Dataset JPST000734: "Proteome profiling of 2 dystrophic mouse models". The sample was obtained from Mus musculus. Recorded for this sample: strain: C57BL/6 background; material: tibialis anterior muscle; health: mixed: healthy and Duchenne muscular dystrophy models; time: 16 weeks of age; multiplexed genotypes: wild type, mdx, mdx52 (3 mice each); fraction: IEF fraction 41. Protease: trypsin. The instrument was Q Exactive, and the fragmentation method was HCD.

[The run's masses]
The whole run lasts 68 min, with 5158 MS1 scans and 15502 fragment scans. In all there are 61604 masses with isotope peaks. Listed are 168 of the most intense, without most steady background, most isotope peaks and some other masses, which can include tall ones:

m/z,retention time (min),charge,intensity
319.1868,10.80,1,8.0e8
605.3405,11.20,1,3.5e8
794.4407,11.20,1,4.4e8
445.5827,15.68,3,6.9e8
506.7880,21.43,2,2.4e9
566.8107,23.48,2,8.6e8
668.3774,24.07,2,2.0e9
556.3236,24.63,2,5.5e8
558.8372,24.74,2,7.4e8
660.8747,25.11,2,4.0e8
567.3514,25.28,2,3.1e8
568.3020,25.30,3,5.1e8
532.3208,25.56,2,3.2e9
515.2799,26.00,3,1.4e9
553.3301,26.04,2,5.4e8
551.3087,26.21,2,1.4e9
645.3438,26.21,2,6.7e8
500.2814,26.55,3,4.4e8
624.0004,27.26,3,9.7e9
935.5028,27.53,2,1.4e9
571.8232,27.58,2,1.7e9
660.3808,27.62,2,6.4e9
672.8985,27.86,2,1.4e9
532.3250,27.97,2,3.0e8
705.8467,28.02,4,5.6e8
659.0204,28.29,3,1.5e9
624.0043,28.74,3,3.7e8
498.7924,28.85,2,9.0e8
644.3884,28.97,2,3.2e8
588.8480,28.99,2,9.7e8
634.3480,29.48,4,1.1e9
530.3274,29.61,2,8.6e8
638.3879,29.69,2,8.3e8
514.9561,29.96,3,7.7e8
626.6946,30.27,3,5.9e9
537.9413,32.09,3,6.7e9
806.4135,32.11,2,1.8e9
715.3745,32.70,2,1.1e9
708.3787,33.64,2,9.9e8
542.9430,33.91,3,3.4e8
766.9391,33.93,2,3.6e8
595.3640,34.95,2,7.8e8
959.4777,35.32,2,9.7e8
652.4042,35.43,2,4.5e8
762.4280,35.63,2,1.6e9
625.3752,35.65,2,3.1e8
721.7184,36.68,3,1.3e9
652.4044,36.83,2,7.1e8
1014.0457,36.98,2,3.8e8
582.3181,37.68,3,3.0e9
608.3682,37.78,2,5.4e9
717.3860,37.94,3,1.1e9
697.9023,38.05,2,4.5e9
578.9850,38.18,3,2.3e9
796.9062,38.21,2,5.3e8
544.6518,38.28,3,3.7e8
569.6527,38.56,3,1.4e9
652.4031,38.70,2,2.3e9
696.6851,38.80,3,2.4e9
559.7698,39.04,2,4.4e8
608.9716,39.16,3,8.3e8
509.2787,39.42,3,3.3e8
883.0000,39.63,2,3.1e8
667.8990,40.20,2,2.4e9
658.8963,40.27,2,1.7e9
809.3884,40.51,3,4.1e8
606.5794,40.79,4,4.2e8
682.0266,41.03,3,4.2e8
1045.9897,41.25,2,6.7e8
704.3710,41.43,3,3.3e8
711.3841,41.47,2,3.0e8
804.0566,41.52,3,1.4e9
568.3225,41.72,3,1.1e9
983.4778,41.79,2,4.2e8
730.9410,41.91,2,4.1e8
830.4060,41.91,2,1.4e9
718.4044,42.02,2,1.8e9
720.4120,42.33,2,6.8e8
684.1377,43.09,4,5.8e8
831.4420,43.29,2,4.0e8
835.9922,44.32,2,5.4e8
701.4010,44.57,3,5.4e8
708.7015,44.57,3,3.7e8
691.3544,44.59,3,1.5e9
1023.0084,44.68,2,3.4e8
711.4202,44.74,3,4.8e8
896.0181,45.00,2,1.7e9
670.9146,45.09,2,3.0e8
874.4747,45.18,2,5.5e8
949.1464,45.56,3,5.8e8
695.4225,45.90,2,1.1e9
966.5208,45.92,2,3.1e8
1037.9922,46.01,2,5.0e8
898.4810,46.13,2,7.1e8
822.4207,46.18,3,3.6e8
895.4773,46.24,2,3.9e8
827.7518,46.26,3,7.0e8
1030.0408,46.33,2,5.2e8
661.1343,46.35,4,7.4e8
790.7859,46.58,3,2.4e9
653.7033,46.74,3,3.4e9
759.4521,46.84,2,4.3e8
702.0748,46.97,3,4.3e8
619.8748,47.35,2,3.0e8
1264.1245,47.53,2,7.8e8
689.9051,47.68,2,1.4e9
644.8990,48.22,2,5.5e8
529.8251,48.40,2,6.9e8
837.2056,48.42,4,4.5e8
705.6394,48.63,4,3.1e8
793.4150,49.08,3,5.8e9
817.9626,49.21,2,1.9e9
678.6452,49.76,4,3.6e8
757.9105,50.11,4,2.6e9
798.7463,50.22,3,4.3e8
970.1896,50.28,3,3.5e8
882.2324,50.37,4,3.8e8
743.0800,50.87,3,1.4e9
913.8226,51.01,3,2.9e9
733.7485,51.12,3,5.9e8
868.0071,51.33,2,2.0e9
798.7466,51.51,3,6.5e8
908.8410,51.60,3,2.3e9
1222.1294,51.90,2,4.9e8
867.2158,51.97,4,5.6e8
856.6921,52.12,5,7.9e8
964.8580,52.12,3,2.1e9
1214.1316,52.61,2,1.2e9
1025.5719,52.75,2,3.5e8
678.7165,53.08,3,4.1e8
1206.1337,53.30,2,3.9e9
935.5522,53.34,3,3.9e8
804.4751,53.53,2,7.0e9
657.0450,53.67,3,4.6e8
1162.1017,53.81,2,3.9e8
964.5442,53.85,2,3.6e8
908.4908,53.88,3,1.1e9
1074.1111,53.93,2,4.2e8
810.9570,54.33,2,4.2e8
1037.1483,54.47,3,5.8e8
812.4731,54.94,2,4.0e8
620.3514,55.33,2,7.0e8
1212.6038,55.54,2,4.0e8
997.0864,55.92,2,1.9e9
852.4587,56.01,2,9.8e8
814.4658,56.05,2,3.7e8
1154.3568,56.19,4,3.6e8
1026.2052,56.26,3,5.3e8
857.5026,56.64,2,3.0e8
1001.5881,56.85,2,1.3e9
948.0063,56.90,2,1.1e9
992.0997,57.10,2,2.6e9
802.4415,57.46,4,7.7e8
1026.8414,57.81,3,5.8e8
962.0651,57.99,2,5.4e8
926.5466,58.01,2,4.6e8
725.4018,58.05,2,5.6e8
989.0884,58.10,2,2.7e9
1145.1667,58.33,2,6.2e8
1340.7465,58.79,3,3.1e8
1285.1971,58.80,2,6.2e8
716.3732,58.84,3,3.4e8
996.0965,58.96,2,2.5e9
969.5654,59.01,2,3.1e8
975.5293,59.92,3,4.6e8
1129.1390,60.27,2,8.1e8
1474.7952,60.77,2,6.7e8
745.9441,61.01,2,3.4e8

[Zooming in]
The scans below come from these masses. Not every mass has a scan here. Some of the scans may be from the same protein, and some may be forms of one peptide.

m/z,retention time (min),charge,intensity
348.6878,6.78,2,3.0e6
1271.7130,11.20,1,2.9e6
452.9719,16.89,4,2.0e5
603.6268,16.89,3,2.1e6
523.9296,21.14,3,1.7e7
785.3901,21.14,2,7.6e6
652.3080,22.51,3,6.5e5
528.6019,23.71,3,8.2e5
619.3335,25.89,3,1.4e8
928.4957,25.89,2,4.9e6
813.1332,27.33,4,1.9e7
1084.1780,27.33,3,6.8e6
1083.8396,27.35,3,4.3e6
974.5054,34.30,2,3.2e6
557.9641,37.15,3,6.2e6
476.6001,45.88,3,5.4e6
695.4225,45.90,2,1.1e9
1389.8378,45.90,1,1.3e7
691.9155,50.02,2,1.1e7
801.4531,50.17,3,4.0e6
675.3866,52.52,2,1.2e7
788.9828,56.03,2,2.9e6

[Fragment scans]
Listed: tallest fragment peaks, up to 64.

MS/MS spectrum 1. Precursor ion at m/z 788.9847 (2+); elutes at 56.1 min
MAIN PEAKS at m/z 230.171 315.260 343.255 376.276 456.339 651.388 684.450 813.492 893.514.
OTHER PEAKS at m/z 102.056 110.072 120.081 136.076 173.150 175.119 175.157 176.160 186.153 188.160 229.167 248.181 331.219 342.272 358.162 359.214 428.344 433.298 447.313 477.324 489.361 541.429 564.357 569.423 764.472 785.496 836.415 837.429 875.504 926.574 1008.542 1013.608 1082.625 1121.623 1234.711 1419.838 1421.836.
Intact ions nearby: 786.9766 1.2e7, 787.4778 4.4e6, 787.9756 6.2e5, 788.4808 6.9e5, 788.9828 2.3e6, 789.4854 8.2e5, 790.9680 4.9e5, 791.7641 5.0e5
Ranking: {"(tmt)-ILLDELSSTK(tmt)": 0.99}
From: Protein prenyltransferase alpha subunit repeat containing 1 (Ptar1, A0A494B9V8)
What each peak is:
  102.056 imm. E
  230.171 tag ion
  315.260 a1+
  343.255 b1+
  358.162 internal LDE
  376.276 y1+
  428.344 a2+
  456.339 b2+
  477.324 y2+
  541.429 a3+
  564.357 y3+
  569.423 b3+
  651.388 y4+
  684.450 b4+
  764.472 y5+
  785.496 a5+
  813.492 b5+
  875.504 y6-H2O+
  893.514 y6+
  926.574 b6+
  1008.542 y7+
  1013.608 b7+
  1082.625 b8-H2O+
  1121.623 y8+
  1234.711 y9+

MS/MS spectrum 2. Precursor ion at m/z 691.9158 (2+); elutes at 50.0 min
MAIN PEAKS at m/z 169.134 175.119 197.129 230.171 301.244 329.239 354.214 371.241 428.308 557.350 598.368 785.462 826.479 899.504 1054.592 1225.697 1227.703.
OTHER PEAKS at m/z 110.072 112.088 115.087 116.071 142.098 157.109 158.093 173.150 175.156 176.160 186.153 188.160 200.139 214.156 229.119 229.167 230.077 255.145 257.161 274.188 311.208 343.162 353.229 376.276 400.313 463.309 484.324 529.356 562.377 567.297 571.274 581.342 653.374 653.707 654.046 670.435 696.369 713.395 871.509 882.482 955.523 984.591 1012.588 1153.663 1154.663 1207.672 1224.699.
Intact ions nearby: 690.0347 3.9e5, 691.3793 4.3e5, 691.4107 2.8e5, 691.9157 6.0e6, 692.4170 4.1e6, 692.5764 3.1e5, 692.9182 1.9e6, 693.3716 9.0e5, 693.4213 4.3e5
Ranking: {"(tmt)-VVELDNIPVR": 0.99}
From: Intermembrane lipid transfer protein VPS13A (Vps13a, Q5H8C4)
What each peak is:
  112.088 imm. R-NH3
  157.109 y1-H2O+
  158.093 y1-NH3+
  169.134 internal PV-CO
  175.119 y1+
  197.129 internal PV
  229.119 internal VE
  230.077 internal DN
  230.171 tag ion
  257.161 y2-NH3+
  274.188 y2+
  301.244 a1+
  329.239 b1+
  343.162 internal LDN
  353.229 y3-H2O+
  354.214 y3-NH3+
  371.241 y3+
  400.313 a2+
  428.308 b2+
  484.324 y4+
  529.356 a3+
  557.350 b3+
  581.342 y5-NH3+
  598.368 y5+
  670.435 b4+
  696.369 y6-NH3+
  713.395 y6+
  785.462 b5+
  826.479 y7+
  871.509 a6+
  882.482 b6-NH3+
  899.504 b6+
  955.523 y8+
  984.591 a7+
  1012.588 b7+
  1054.592 y9+

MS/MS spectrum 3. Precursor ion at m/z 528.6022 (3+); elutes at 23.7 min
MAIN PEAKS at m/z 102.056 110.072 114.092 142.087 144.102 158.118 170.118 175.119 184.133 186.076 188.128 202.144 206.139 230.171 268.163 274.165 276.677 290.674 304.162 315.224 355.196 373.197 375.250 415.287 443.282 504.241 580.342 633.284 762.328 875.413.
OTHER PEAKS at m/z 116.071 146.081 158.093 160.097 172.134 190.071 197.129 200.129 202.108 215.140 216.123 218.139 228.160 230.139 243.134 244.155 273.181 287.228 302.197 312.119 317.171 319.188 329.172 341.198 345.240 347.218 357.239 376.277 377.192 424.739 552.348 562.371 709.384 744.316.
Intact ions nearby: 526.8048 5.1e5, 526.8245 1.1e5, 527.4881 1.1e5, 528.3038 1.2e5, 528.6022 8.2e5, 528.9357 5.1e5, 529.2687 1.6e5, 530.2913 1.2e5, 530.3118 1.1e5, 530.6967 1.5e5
Ranking: unassigned

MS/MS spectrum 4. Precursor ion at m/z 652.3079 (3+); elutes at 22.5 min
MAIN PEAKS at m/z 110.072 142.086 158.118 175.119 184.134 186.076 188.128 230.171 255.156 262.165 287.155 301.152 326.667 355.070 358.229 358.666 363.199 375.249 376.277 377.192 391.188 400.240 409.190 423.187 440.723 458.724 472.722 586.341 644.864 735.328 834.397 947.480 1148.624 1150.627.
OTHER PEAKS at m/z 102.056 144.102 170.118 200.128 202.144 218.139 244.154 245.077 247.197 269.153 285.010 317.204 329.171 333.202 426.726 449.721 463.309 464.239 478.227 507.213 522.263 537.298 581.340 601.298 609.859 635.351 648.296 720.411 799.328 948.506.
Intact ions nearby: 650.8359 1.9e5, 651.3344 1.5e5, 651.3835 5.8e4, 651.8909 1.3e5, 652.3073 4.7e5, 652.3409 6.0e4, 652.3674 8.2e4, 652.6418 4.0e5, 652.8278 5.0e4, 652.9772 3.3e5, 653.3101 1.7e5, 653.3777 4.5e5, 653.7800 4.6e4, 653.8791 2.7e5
Ranking: {"(tmt)-SM(ox)HDEVLVSSM(ox)DTSR": 0.99}
From: A-kinase anchor protein 9 (Akap9, Q70FJ1)
What each peak is:
  102.056 imm. E
  110.072 imm. H
  175.119 y1+
  230.171 tag ion
  301.152 b3++
  317.204 b1+
  358.666 b4++
  363.199 y3+
  400.240 b2-CH4SO+
  423.187 b5++
  464.239 b2+
  472.722 b6++
  478.227 y4+
  537.298 b3-CH4SO+
  601.298 b3+
  648.296 y6-CH4SO+
  735.328 y7-CH4SO+
  799.328 y7+
  834.397 y8-CH4SO+
  947.480 y9-CH4SO+

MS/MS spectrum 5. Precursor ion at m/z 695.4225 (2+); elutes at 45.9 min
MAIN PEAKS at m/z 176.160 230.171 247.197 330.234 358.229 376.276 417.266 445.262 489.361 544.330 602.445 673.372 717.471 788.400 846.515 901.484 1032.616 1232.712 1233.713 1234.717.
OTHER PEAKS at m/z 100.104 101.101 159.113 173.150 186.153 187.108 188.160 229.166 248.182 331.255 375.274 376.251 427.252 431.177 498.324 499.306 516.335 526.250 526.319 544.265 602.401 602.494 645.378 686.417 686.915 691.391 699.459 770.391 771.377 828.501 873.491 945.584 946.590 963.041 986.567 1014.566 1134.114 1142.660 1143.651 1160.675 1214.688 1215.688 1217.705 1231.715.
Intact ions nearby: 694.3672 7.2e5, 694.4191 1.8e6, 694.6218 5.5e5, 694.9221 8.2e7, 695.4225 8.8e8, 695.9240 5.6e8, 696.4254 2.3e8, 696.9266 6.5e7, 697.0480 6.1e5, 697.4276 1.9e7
Ranking: {"(tmt)-QSVEDILK(tmt)": 0.99}
From: Phosphoglucomutase-1 (Pgm1, Q9D0F9)
What each peak is:
  159.113 internal SV-CO
  187.108 internal SV
  230.171 tag ion
  330.234 a1+
  358.229 b1+
  376.276 y1+
  417.266 a2+
  427.252 b2-H2O+
  431.177 internal SVED
  445.262 b2+
  489.361 y2+
  516.335 a3+
  526.319 b3-H2O+
  544.330 b3+
  602.445 y3+
  645.378 a4+
  673.372 b4+
  686.417 p-H2O++
  686.915 p-NH3++
  699.459 y4-H2O+
  717.471 y4+
  770.391 b5-H2O+
  771.377 b5-NH3+
  788.400 b5+
  828.501 y5-H2O+
  846.515 y5+
  873.491 a6+
  901.484 b6+
  945.584 y6+
  946.590 y6+ 13C
  986.567 a7+
  1014.566 b7+
  1032.616 y7+

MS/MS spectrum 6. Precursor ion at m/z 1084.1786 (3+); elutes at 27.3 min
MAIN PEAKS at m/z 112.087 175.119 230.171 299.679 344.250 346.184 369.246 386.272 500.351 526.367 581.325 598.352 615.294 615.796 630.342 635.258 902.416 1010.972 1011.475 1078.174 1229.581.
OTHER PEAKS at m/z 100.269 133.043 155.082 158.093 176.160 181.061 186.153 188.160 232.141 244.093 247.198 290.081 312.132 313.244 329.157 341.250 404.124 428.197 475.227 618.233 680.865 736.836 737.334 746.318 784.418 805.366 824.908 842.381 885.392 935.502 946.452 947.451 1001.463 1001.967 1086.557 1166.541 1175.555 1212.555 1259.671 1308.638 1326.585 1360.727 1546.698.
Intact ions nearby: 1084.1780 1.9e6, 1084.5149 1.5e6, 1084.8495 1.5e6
Ranking: {"(tmt)-RPDGEGC(cam)IDENEC(cam)QTK(tmt)PGIC(cam)ENGR picked at isotope +1": 0.99}
From: Fibrillin-1 (Fbn1, Q61554)
What each peak is:
  112.087 imm. R-NH3
  133.043 imm. C(cam)
  155.082 internal PG
  158.093 y1-NH3+
  175.119 y1+
  230.171 tag ion
  232.141 y2+
  244.093 internal EN
  290.081 internal EC(cam)
  299.679 b3++
  329.157 y3-NH3+
  346.184 y3+
  386.272 b1+
  404.124 internal NEC(cam)
  428.197 internal PGIC(cam)
  475.227 y4+
  581.325 b3-NH3+
  598.352 b3+
  615.294 b9++
  615.796 b9++ 13C
  618.233 y5-NH3+
  630.342 y9++
  635.258 y5+
  680.865 y10++
  736.836 b11++
  737.334 b11++ 13C
  784.418 b5+
  805.366 y7+
  824.908 y12++
  885.392 y8-NH3+
  902.416 y8+
  946.452 y14++
  1001.463 b7+
  1001.967 y15-H2O++
  1010.972 y15++
  1011.475 y15++ 13C
  1078.174 p-NH3+++
  1212.555 b9-NH3+
  1229.581 b9+
  1259.671 y9+
  1326.585 y21++
  1360.727 y10+

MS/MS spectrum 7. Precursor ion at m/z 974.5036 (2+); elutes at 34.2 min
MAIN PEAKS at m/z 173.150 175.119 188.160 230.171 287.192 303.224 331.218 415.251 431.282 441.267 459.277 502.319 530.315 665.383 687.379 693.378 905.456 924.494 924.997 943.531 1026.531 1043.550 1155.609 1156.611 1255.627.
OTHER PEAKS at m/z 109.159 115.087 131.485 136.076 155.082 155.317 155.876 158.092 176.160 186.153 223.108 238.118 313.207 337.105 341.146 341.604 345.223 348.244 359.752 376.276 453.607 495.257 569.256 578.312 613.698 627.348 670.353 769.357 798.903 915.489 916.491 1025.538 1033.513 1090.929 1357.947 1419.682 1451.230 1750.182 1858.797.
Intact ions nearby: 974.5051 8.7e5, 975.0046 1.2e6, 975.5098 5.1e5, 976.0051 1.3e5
Ranking: {"(tmt)-TQAYPDQK(succ)PGTSGLR": 0.90}
From: Phosphoglucomutase-1 (Pgm1, Q9D0F9)
What each peak is:
  136.076 imm. Y
  155.082 internal PG
  158.092 y1-NH3+
  175.119 y1+
  230.171 tag ion
  303.224 a1+
  331.218 b1+
  341.146 internal PDQ
  345.223 y3+
  431.282 a2+
  441.267 b2-H2O+
  459.277 b2+
  502.319 a3+
  530.315 b3+
  569.256 internal PDQK(succ)
  665.383 a4+
  670.353 y7-NH3+
  687.379 y7+
  693.378 b4+
  905.456 b6+
  915.489 y8+
  916.491 y8+ 13C
  1025.538 y9-H2O+
  1026.531 y9-NH3+
  1033.513 b7+
  1043.550 y9+
  1255.627 y11+

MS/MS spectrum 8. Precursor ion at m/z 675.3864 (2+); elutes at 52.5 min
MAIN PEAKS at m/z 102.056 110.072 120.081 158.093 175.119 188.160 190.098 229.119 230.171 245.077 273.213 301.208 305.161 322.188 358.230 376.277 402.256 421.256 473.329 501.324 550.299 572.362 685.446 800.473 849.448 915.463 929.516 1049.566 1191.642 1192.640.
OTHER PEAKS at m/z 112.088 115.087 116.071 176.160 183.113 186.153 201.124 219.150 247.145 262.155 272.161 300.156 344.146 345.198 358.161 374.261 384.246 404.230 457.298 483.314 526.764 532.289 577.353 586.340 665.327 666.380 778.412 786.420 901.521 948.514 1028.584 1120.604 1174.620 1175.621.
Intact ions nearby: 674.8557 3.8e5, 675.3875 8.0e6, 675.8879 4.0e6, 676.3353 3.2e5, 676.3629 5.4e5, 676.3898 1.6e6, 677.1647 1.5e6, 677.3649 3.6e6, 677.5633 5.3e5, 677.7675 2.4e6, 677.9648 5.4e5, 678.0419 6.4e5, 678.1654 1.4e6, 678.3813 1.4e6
Ranking: {"(tmt)-ATVALDEVFR": 0.99}
From: Rab11 family-interacting protein 5 (Rab11fip5, Q8R361)
What each peak is:
  102.056 imm. E
  112.088 imm. R-NH3
  120.081 imm. F
  158.093 y1-NH3+
  175.119 y1+
  183.113 internal TV-H2O
  201.124 internal TV
  219.150 internal VF-CO
  229.119 internal LD
  230.171 tag ion
  245.077 internal DE
  247.145 internal VF
  272.161 internal TVA
  273.213 a1+
  300.156 internal ALD
  301.208 b1+
  305.161 y2-NH3+
  322.188 y2+
  344.146 internal DEV
  358.161 internal LDE
  374.261 a2+
  384.246 b2-H2O+
  402.256 b2+
  404.230 y3-NH3+
  421.256 y3+
  473.329 a3+
  483.314 b3-H2O+
  501.324 b3+
  532.289 y4-H2O+
  550.299 y4+
  572.362 b4+
  665.327 y5+
  666.380 p-H2O++
  685.446 b5+
  778.412 y6+
  800.473 b6+
  849.448 y7+
  901.521 a7+
  929.516 b7+
  948.514 y8+
  1028.584 b8+
  1049.566 y9+

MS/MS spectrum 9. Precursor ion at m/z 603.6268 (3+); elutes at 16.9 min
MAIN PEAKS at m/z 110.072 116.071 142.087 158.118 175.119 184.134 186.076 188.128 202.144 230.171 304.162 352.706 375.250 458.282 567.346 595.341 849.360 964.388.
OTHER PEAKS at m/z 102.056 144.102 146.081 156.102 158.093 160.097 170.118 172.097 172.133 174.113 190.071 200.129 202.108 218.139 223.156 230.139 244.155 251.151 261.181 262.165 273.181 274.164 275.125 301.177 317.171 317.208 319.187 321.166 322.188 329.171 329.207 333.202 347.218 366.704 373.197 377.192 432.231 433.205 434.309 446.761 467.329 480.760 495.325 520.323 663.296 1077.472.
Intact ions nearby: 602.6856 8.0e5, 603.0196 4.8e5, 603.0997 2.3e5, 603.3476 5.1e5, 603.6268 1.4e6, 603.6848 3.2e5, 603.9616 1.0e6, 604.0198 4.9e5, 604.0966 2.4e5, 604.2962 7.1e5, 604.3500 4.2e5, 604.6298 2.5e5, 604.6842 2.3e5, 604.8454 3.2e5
Ranking: {"(tmt)-K(succ)HHLDGETEEER": 0.90}
From: Glutathione S-transferase Mu 1 (Gstm1, P10649)
What each peak is:
  102.056 imm. E
  110.072 imm. H
  158.093 y1-NH3+
  175.119 y1+
  230.171 tag ion
  304.162 y2+
  366.704 b3++
  433.205 y3+
  458.282 b1+
  480.760 b5++
  567.346 a2+
  595.341 b2+
  663.296 y5+
  849.360 y7+
  964.388 y8+
  1077.472 y9+

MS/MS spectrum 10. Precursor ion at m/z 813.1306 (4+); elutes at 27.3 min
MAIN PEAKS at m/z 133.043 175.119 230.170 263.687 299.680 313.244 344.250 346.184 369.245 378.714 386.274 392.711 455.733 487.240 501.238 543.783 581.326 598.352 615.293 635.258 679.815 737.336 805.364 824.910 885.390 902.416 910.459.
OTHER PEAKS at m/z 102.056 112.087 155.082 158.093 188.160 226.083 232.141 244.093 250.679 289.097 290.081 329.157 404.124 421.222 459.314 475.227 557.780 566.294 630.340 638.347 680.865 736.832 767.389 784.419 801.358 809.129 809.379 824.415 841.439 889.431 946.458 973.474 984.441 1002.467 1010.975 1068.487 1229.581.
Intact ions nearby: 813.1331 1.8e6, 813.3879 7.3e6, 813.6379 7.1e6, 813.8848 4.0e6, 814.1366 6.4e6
Ranking: {"(tmt)-RPDGEGC(cam)IDENEC(cam)QTK(tmt)PGIC(cam)ENGR": 0.99}
From: Fibrillin-1 (Fbn1, Q61554)
What each peak is:
  102.056 imm. E
  112.087 imm. R-NH3
  133.043 imm. C(cam)
  155.082 internal PG
  158.093 y1-NH3+
  175.119 y1+
  226.083 internal EN-H2O
  230.170 tag ion
  232.141 y2+
  244.093 internal EN
  289.097 internal C(cam)Q
  290.081 internal EC(cam)
  299.680 b3++
  329.157 y3-NH3+
  346.184 y3+
  386.274 b1+
  392.711 b5++
  404.124 internal NEC(cam)
  421.222 b6++
  459.314 internal TK(tmt)
  475.227 y4+
  501.238 b7++
  557.780 b8++
  581.326 b3-NH3+
  598.352 b3+
  615.293 b9++
  630.340 y9++
  635.258 y5+
  638.347 b4-NH3+
  679.815 b10++
  680.865 y10++
  736.832 b11++
  737.336 b11++ 13C
  767.389 b5-NH3+
  784.419 b5+
  801.358 b12++
  805.364 y7+
  824.415 b6-NH3+
  824.910 y12++
  841.439 b6+
  885.390 y8-NH3+
  889.431 y13++
  902.416 y8+
  946.458 y14++
  984.441 b7-NH3+
  1002.467 y15-NH3++
  1010.975 y15++
  1068.487 y16++
  1229.581 b9+

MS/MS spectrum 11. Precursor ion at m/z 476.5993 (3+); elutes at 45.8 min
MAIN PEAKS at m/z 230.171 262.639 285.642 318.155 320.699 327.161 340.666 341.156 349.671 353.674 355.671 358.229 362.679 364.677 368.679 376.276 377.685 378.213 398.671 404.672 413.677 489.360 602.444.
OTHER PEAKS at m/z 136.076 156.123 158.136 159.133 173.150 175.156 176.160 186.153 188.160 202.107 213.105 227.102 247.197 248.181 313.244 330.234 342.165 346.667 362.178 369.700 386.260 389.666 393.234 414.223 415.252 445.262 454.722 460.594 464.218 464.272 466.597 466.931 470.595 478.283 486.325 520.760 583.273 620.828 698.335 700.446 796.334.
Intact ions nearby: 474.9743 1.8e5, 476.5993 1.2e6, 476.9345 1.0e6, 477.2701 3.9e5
Against scan 5, this peptide measures about 37.95 Da heavier. Shared peaks include scan 5's b1+, b2+, y1+, y2+ and y3+.
Ranking: {"(tmt)-QSVEDILK(tmt) and a calcium ion in place of two protons (+37.947 Da), position not fixed by the fragments": 0.90}
From: Phosphoglucomutase-1 (Pgm1, Q9D0F9)
What each peak is:
  230.171 tag ion
  330.234 a1+
  358.229 b1+
  369.700 y4-NH3++
  376.276 y1+
  378.213 y4++
  445.262 b2+
  470.595 p-H2O+++
  489.360 y2+
  602.444 y3+

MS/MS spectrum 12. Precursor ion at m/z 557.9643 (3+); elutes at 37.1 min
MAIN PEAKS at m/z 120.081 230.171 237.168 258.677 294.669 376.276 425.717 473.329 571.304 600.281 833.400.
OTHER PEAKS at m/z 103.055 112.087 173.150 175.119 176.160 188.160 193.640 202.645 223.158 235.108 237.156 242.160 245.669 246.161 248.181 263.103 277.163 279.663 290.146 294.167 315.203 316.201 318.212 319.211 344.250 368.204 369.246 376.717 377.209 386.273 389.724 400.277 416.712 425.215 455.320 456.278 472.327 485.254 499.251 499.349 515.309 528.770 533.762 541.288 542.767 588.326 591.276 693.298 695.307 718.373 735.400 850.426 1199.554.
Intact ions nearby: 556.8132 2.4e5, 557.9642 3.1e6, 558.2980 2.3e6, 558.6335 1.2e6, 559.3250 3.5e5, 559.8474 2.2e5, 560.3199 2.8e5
Ranking: {"(tmt)-RSDFDFSDPK(tmt)": 0.99}
From: Intermembrane lipid transfer protein VPS13A (Vps13a, Q5H8C4)
What each peak is:
  112.087 imm. R-NH3
  120.081 imm. F
  193.640 b1++
  230.171 tag ion
  235.108 internal FS
  237.156 b2++
  237.168 y2++
  263.103 internal DF
  294.669 b3++
  368.204 b4++
  376.276 y1+
  386.273 b1+
  416.712 b5-H2O++
  425.717 b5++
  455.320 y2-H2O+
  456.278 b2-NH3+
  473.329 y2+
  499.251 b6++
  533.762 b7-H2O++
  542.767 b7++
  571.304 b3-NH3+
  588.326 b3+
  591.276 b8-H2O++
  600.281 b8++
  718.373 b4-NH3+
  735.400 b4+
  833.400 b5-NH3+
  850.426 b5+
  1199.554 b8+

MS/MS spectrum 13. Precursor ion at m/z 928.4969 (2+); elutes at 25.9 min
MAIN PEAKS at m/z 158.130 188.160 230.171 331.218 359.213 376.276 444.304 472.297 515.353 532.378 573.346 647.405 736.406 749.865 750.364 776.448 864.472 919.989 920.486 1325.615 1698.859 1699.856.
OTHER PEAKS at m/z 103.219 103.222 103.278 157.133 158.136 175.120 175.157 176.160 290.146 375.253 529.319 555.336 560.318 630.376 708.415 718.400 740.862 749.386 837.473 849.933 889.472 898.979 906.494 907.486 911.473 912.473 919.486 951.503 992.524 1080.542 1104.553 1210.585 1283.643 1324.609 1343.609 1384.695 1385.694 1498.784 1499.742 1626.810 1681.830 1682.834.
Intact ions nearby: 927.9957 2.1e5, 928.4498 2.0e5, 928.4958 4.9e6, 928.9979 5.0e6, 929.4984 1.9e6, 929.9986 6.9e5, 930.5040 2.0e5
Ranking: {"(tmt)-ELTYQSEEDRK(tmt)": 0.99}
From: Myosin-3 (Myh3, P13541)
What each peak is:
  230.171 tag ion
  331.218 a1+
  359.213 b1+
  376.276 y1+
  444.304 a2+
  472.297 b2+
  515.353 y2-NH3+
  532.378 y2+
  555.336 b3-H2O+
  573.346 b3+
  630.376 y3-NH3+
  647.405 y3+
  708.415 a4+
  718.400 b4-H2O+
  736.406 b4+
  740.862 b10++
  749.386 y10++
  776.448 y4+
  864.472 b5+
  919.486 p-H2O++
  919.989 p-NH3++
  920.486 p-NH3++ 13C
  951.503 b6+
  992.524 y6+
  1080.542 b7+
  1283.643 y8+
  1324.609 b9+
  1325.615 b9+ 13C
  1384.695 y9+
  1385.694 y9+ 13C

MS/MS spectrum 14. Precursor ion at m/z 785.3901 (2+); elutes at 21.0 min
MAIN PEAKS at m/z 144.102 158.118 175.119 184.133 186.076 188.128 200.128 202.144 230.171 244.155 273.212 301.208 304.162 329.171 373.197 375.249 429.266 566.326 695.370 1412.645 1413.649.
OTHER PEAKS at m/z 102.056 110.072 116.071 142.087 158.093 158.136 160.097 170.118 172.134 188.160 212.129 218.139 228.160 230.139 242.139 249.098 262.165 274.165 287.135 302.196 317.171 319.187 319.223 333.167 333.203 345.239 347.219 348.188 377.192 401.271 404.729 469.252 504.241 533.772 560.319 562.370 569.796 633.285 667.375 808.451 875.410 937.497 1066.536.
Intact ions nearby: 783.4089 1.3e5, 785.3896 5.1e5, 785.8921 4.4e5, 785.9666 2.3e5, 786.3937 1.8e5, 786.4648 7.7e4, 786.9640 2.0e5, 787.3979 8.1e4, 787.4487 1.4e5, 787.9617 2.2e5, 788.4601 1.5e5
Ranking: {"(tmt)-AQHELEEAEER": 0.99}
From: Myosin-3 (Myh3, P13541)
What each peak is:
  102.056 imm. E
  110.072 imm. H
  158.093 y1-NH3+
  175.119 y1+
  230.171 tag ion
  273.212 a1+
  287.135 y2-NH3+
  301.208 b1+
  304.162 y2+
  401.271 a2+
  404.729 b5++
  429.266 b2+
  469.252 b6++
  504.241 y4+
  533.772 b7++
  566.326 b3+
  633.285 y5+
  667.375 a4+
  695.370 b4+
  808.451 b5+
  875.410 y7+
  937.497 b6+
  1066.536 b7+

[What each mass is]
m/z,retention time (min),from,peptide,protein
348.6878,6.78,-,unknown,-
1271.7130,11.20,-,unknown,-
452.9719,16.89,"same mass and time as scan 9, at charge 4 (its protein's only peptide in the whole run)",(tmt)-K(succ)HHLDGETEEER,Gstm1 (rests on one peptide)
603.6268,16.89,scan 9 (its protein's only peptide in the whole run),(tmt)-K(succ)HHLDGETEEER,Gstm1 (rests on one peptide)
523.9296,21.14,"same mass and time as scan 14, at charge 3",(tmt)-AQHELEEAEER,Myh3
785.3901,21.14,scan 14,(tmt)-AQHELEEAEER,Myh3
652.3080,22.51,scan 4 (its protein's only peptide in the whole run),(tmt)-SM(ox)HDEVLVSSM(ox)DTSR,Akap9 (rests on one peptide)
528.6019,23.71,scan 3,unknown,-
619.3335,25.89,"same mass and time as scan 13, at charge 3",(tmt)-ELTYQSEEDRK(tmt),Myh3
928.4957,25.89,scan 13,(tmt)-ELTYQSEEDRK(tmt),Myh3
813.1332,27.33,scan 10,(tmt)-RPDGEGC(cam)IDENEC(cam)QTK(tmt)PGIC(cam)ENGR,Fbn1
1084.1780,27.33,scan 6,(tmt)-RPDGEGC(cam)IDENEC(cam)QTK(tmt)PGIC(cam)ENGR picked at isotope +1,Fbn1
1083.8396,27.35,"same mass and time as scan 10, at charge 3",(tmt)-RPDGEGC(cam)IDENEC(cam)QTK(tmt)PGIC(cam)ENGR,Fbn1
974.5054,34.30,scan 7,(tmt)-TQAYPDQK(succ)PGTSGLR,Pgm1
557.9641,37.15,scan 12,(tmt)-RSDFDFSDPK(tmt),Vps13a
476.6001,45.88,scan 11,(tmt)-QSVEDILK(tmt) with a calcium ion in place of two protons (+37.947 Da) (unlocalised),Pgm1
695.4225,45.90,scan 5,(tmt)-QSVEDILK(tmt),Pgm1
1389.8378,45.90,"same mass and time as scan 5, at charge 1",(tmt)-QSVEDILK(tmt),Pgm1
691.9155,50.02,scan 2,(tmt)-VVELDNIPVR,Vps13a
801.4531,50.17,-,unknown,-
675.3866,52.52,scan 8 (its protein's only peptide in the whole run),(tmt)-ATVALDEVFR,Rab11fip5 (rests on one peptide)
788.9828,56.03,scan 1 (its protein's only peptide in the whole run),(tmt)-ILLDELSSTK(tmt),Ptar1 (rests on one peptide)

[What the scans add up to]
- Scans 2 and 12: 2 peptides of Intermembrane lipid transfer protein VPS13A (Vps13a, Q5H8C4). These scans cover residues 267-276 and 2587-2596 of its 3166 residues.
- Scans 5, 7 and 11: 2 peptides of Phosphoglucomutase-1 (Pgm1, Q9D0F9). These scans cover residues 9-23 and 407-414 of its 562 residues.
- Scans 13 and 14: 2 peptides of Myosin-3 (Myh3, P13541). These scans cover residues 1850-1860 and 1900-1910 of its 1940 residues.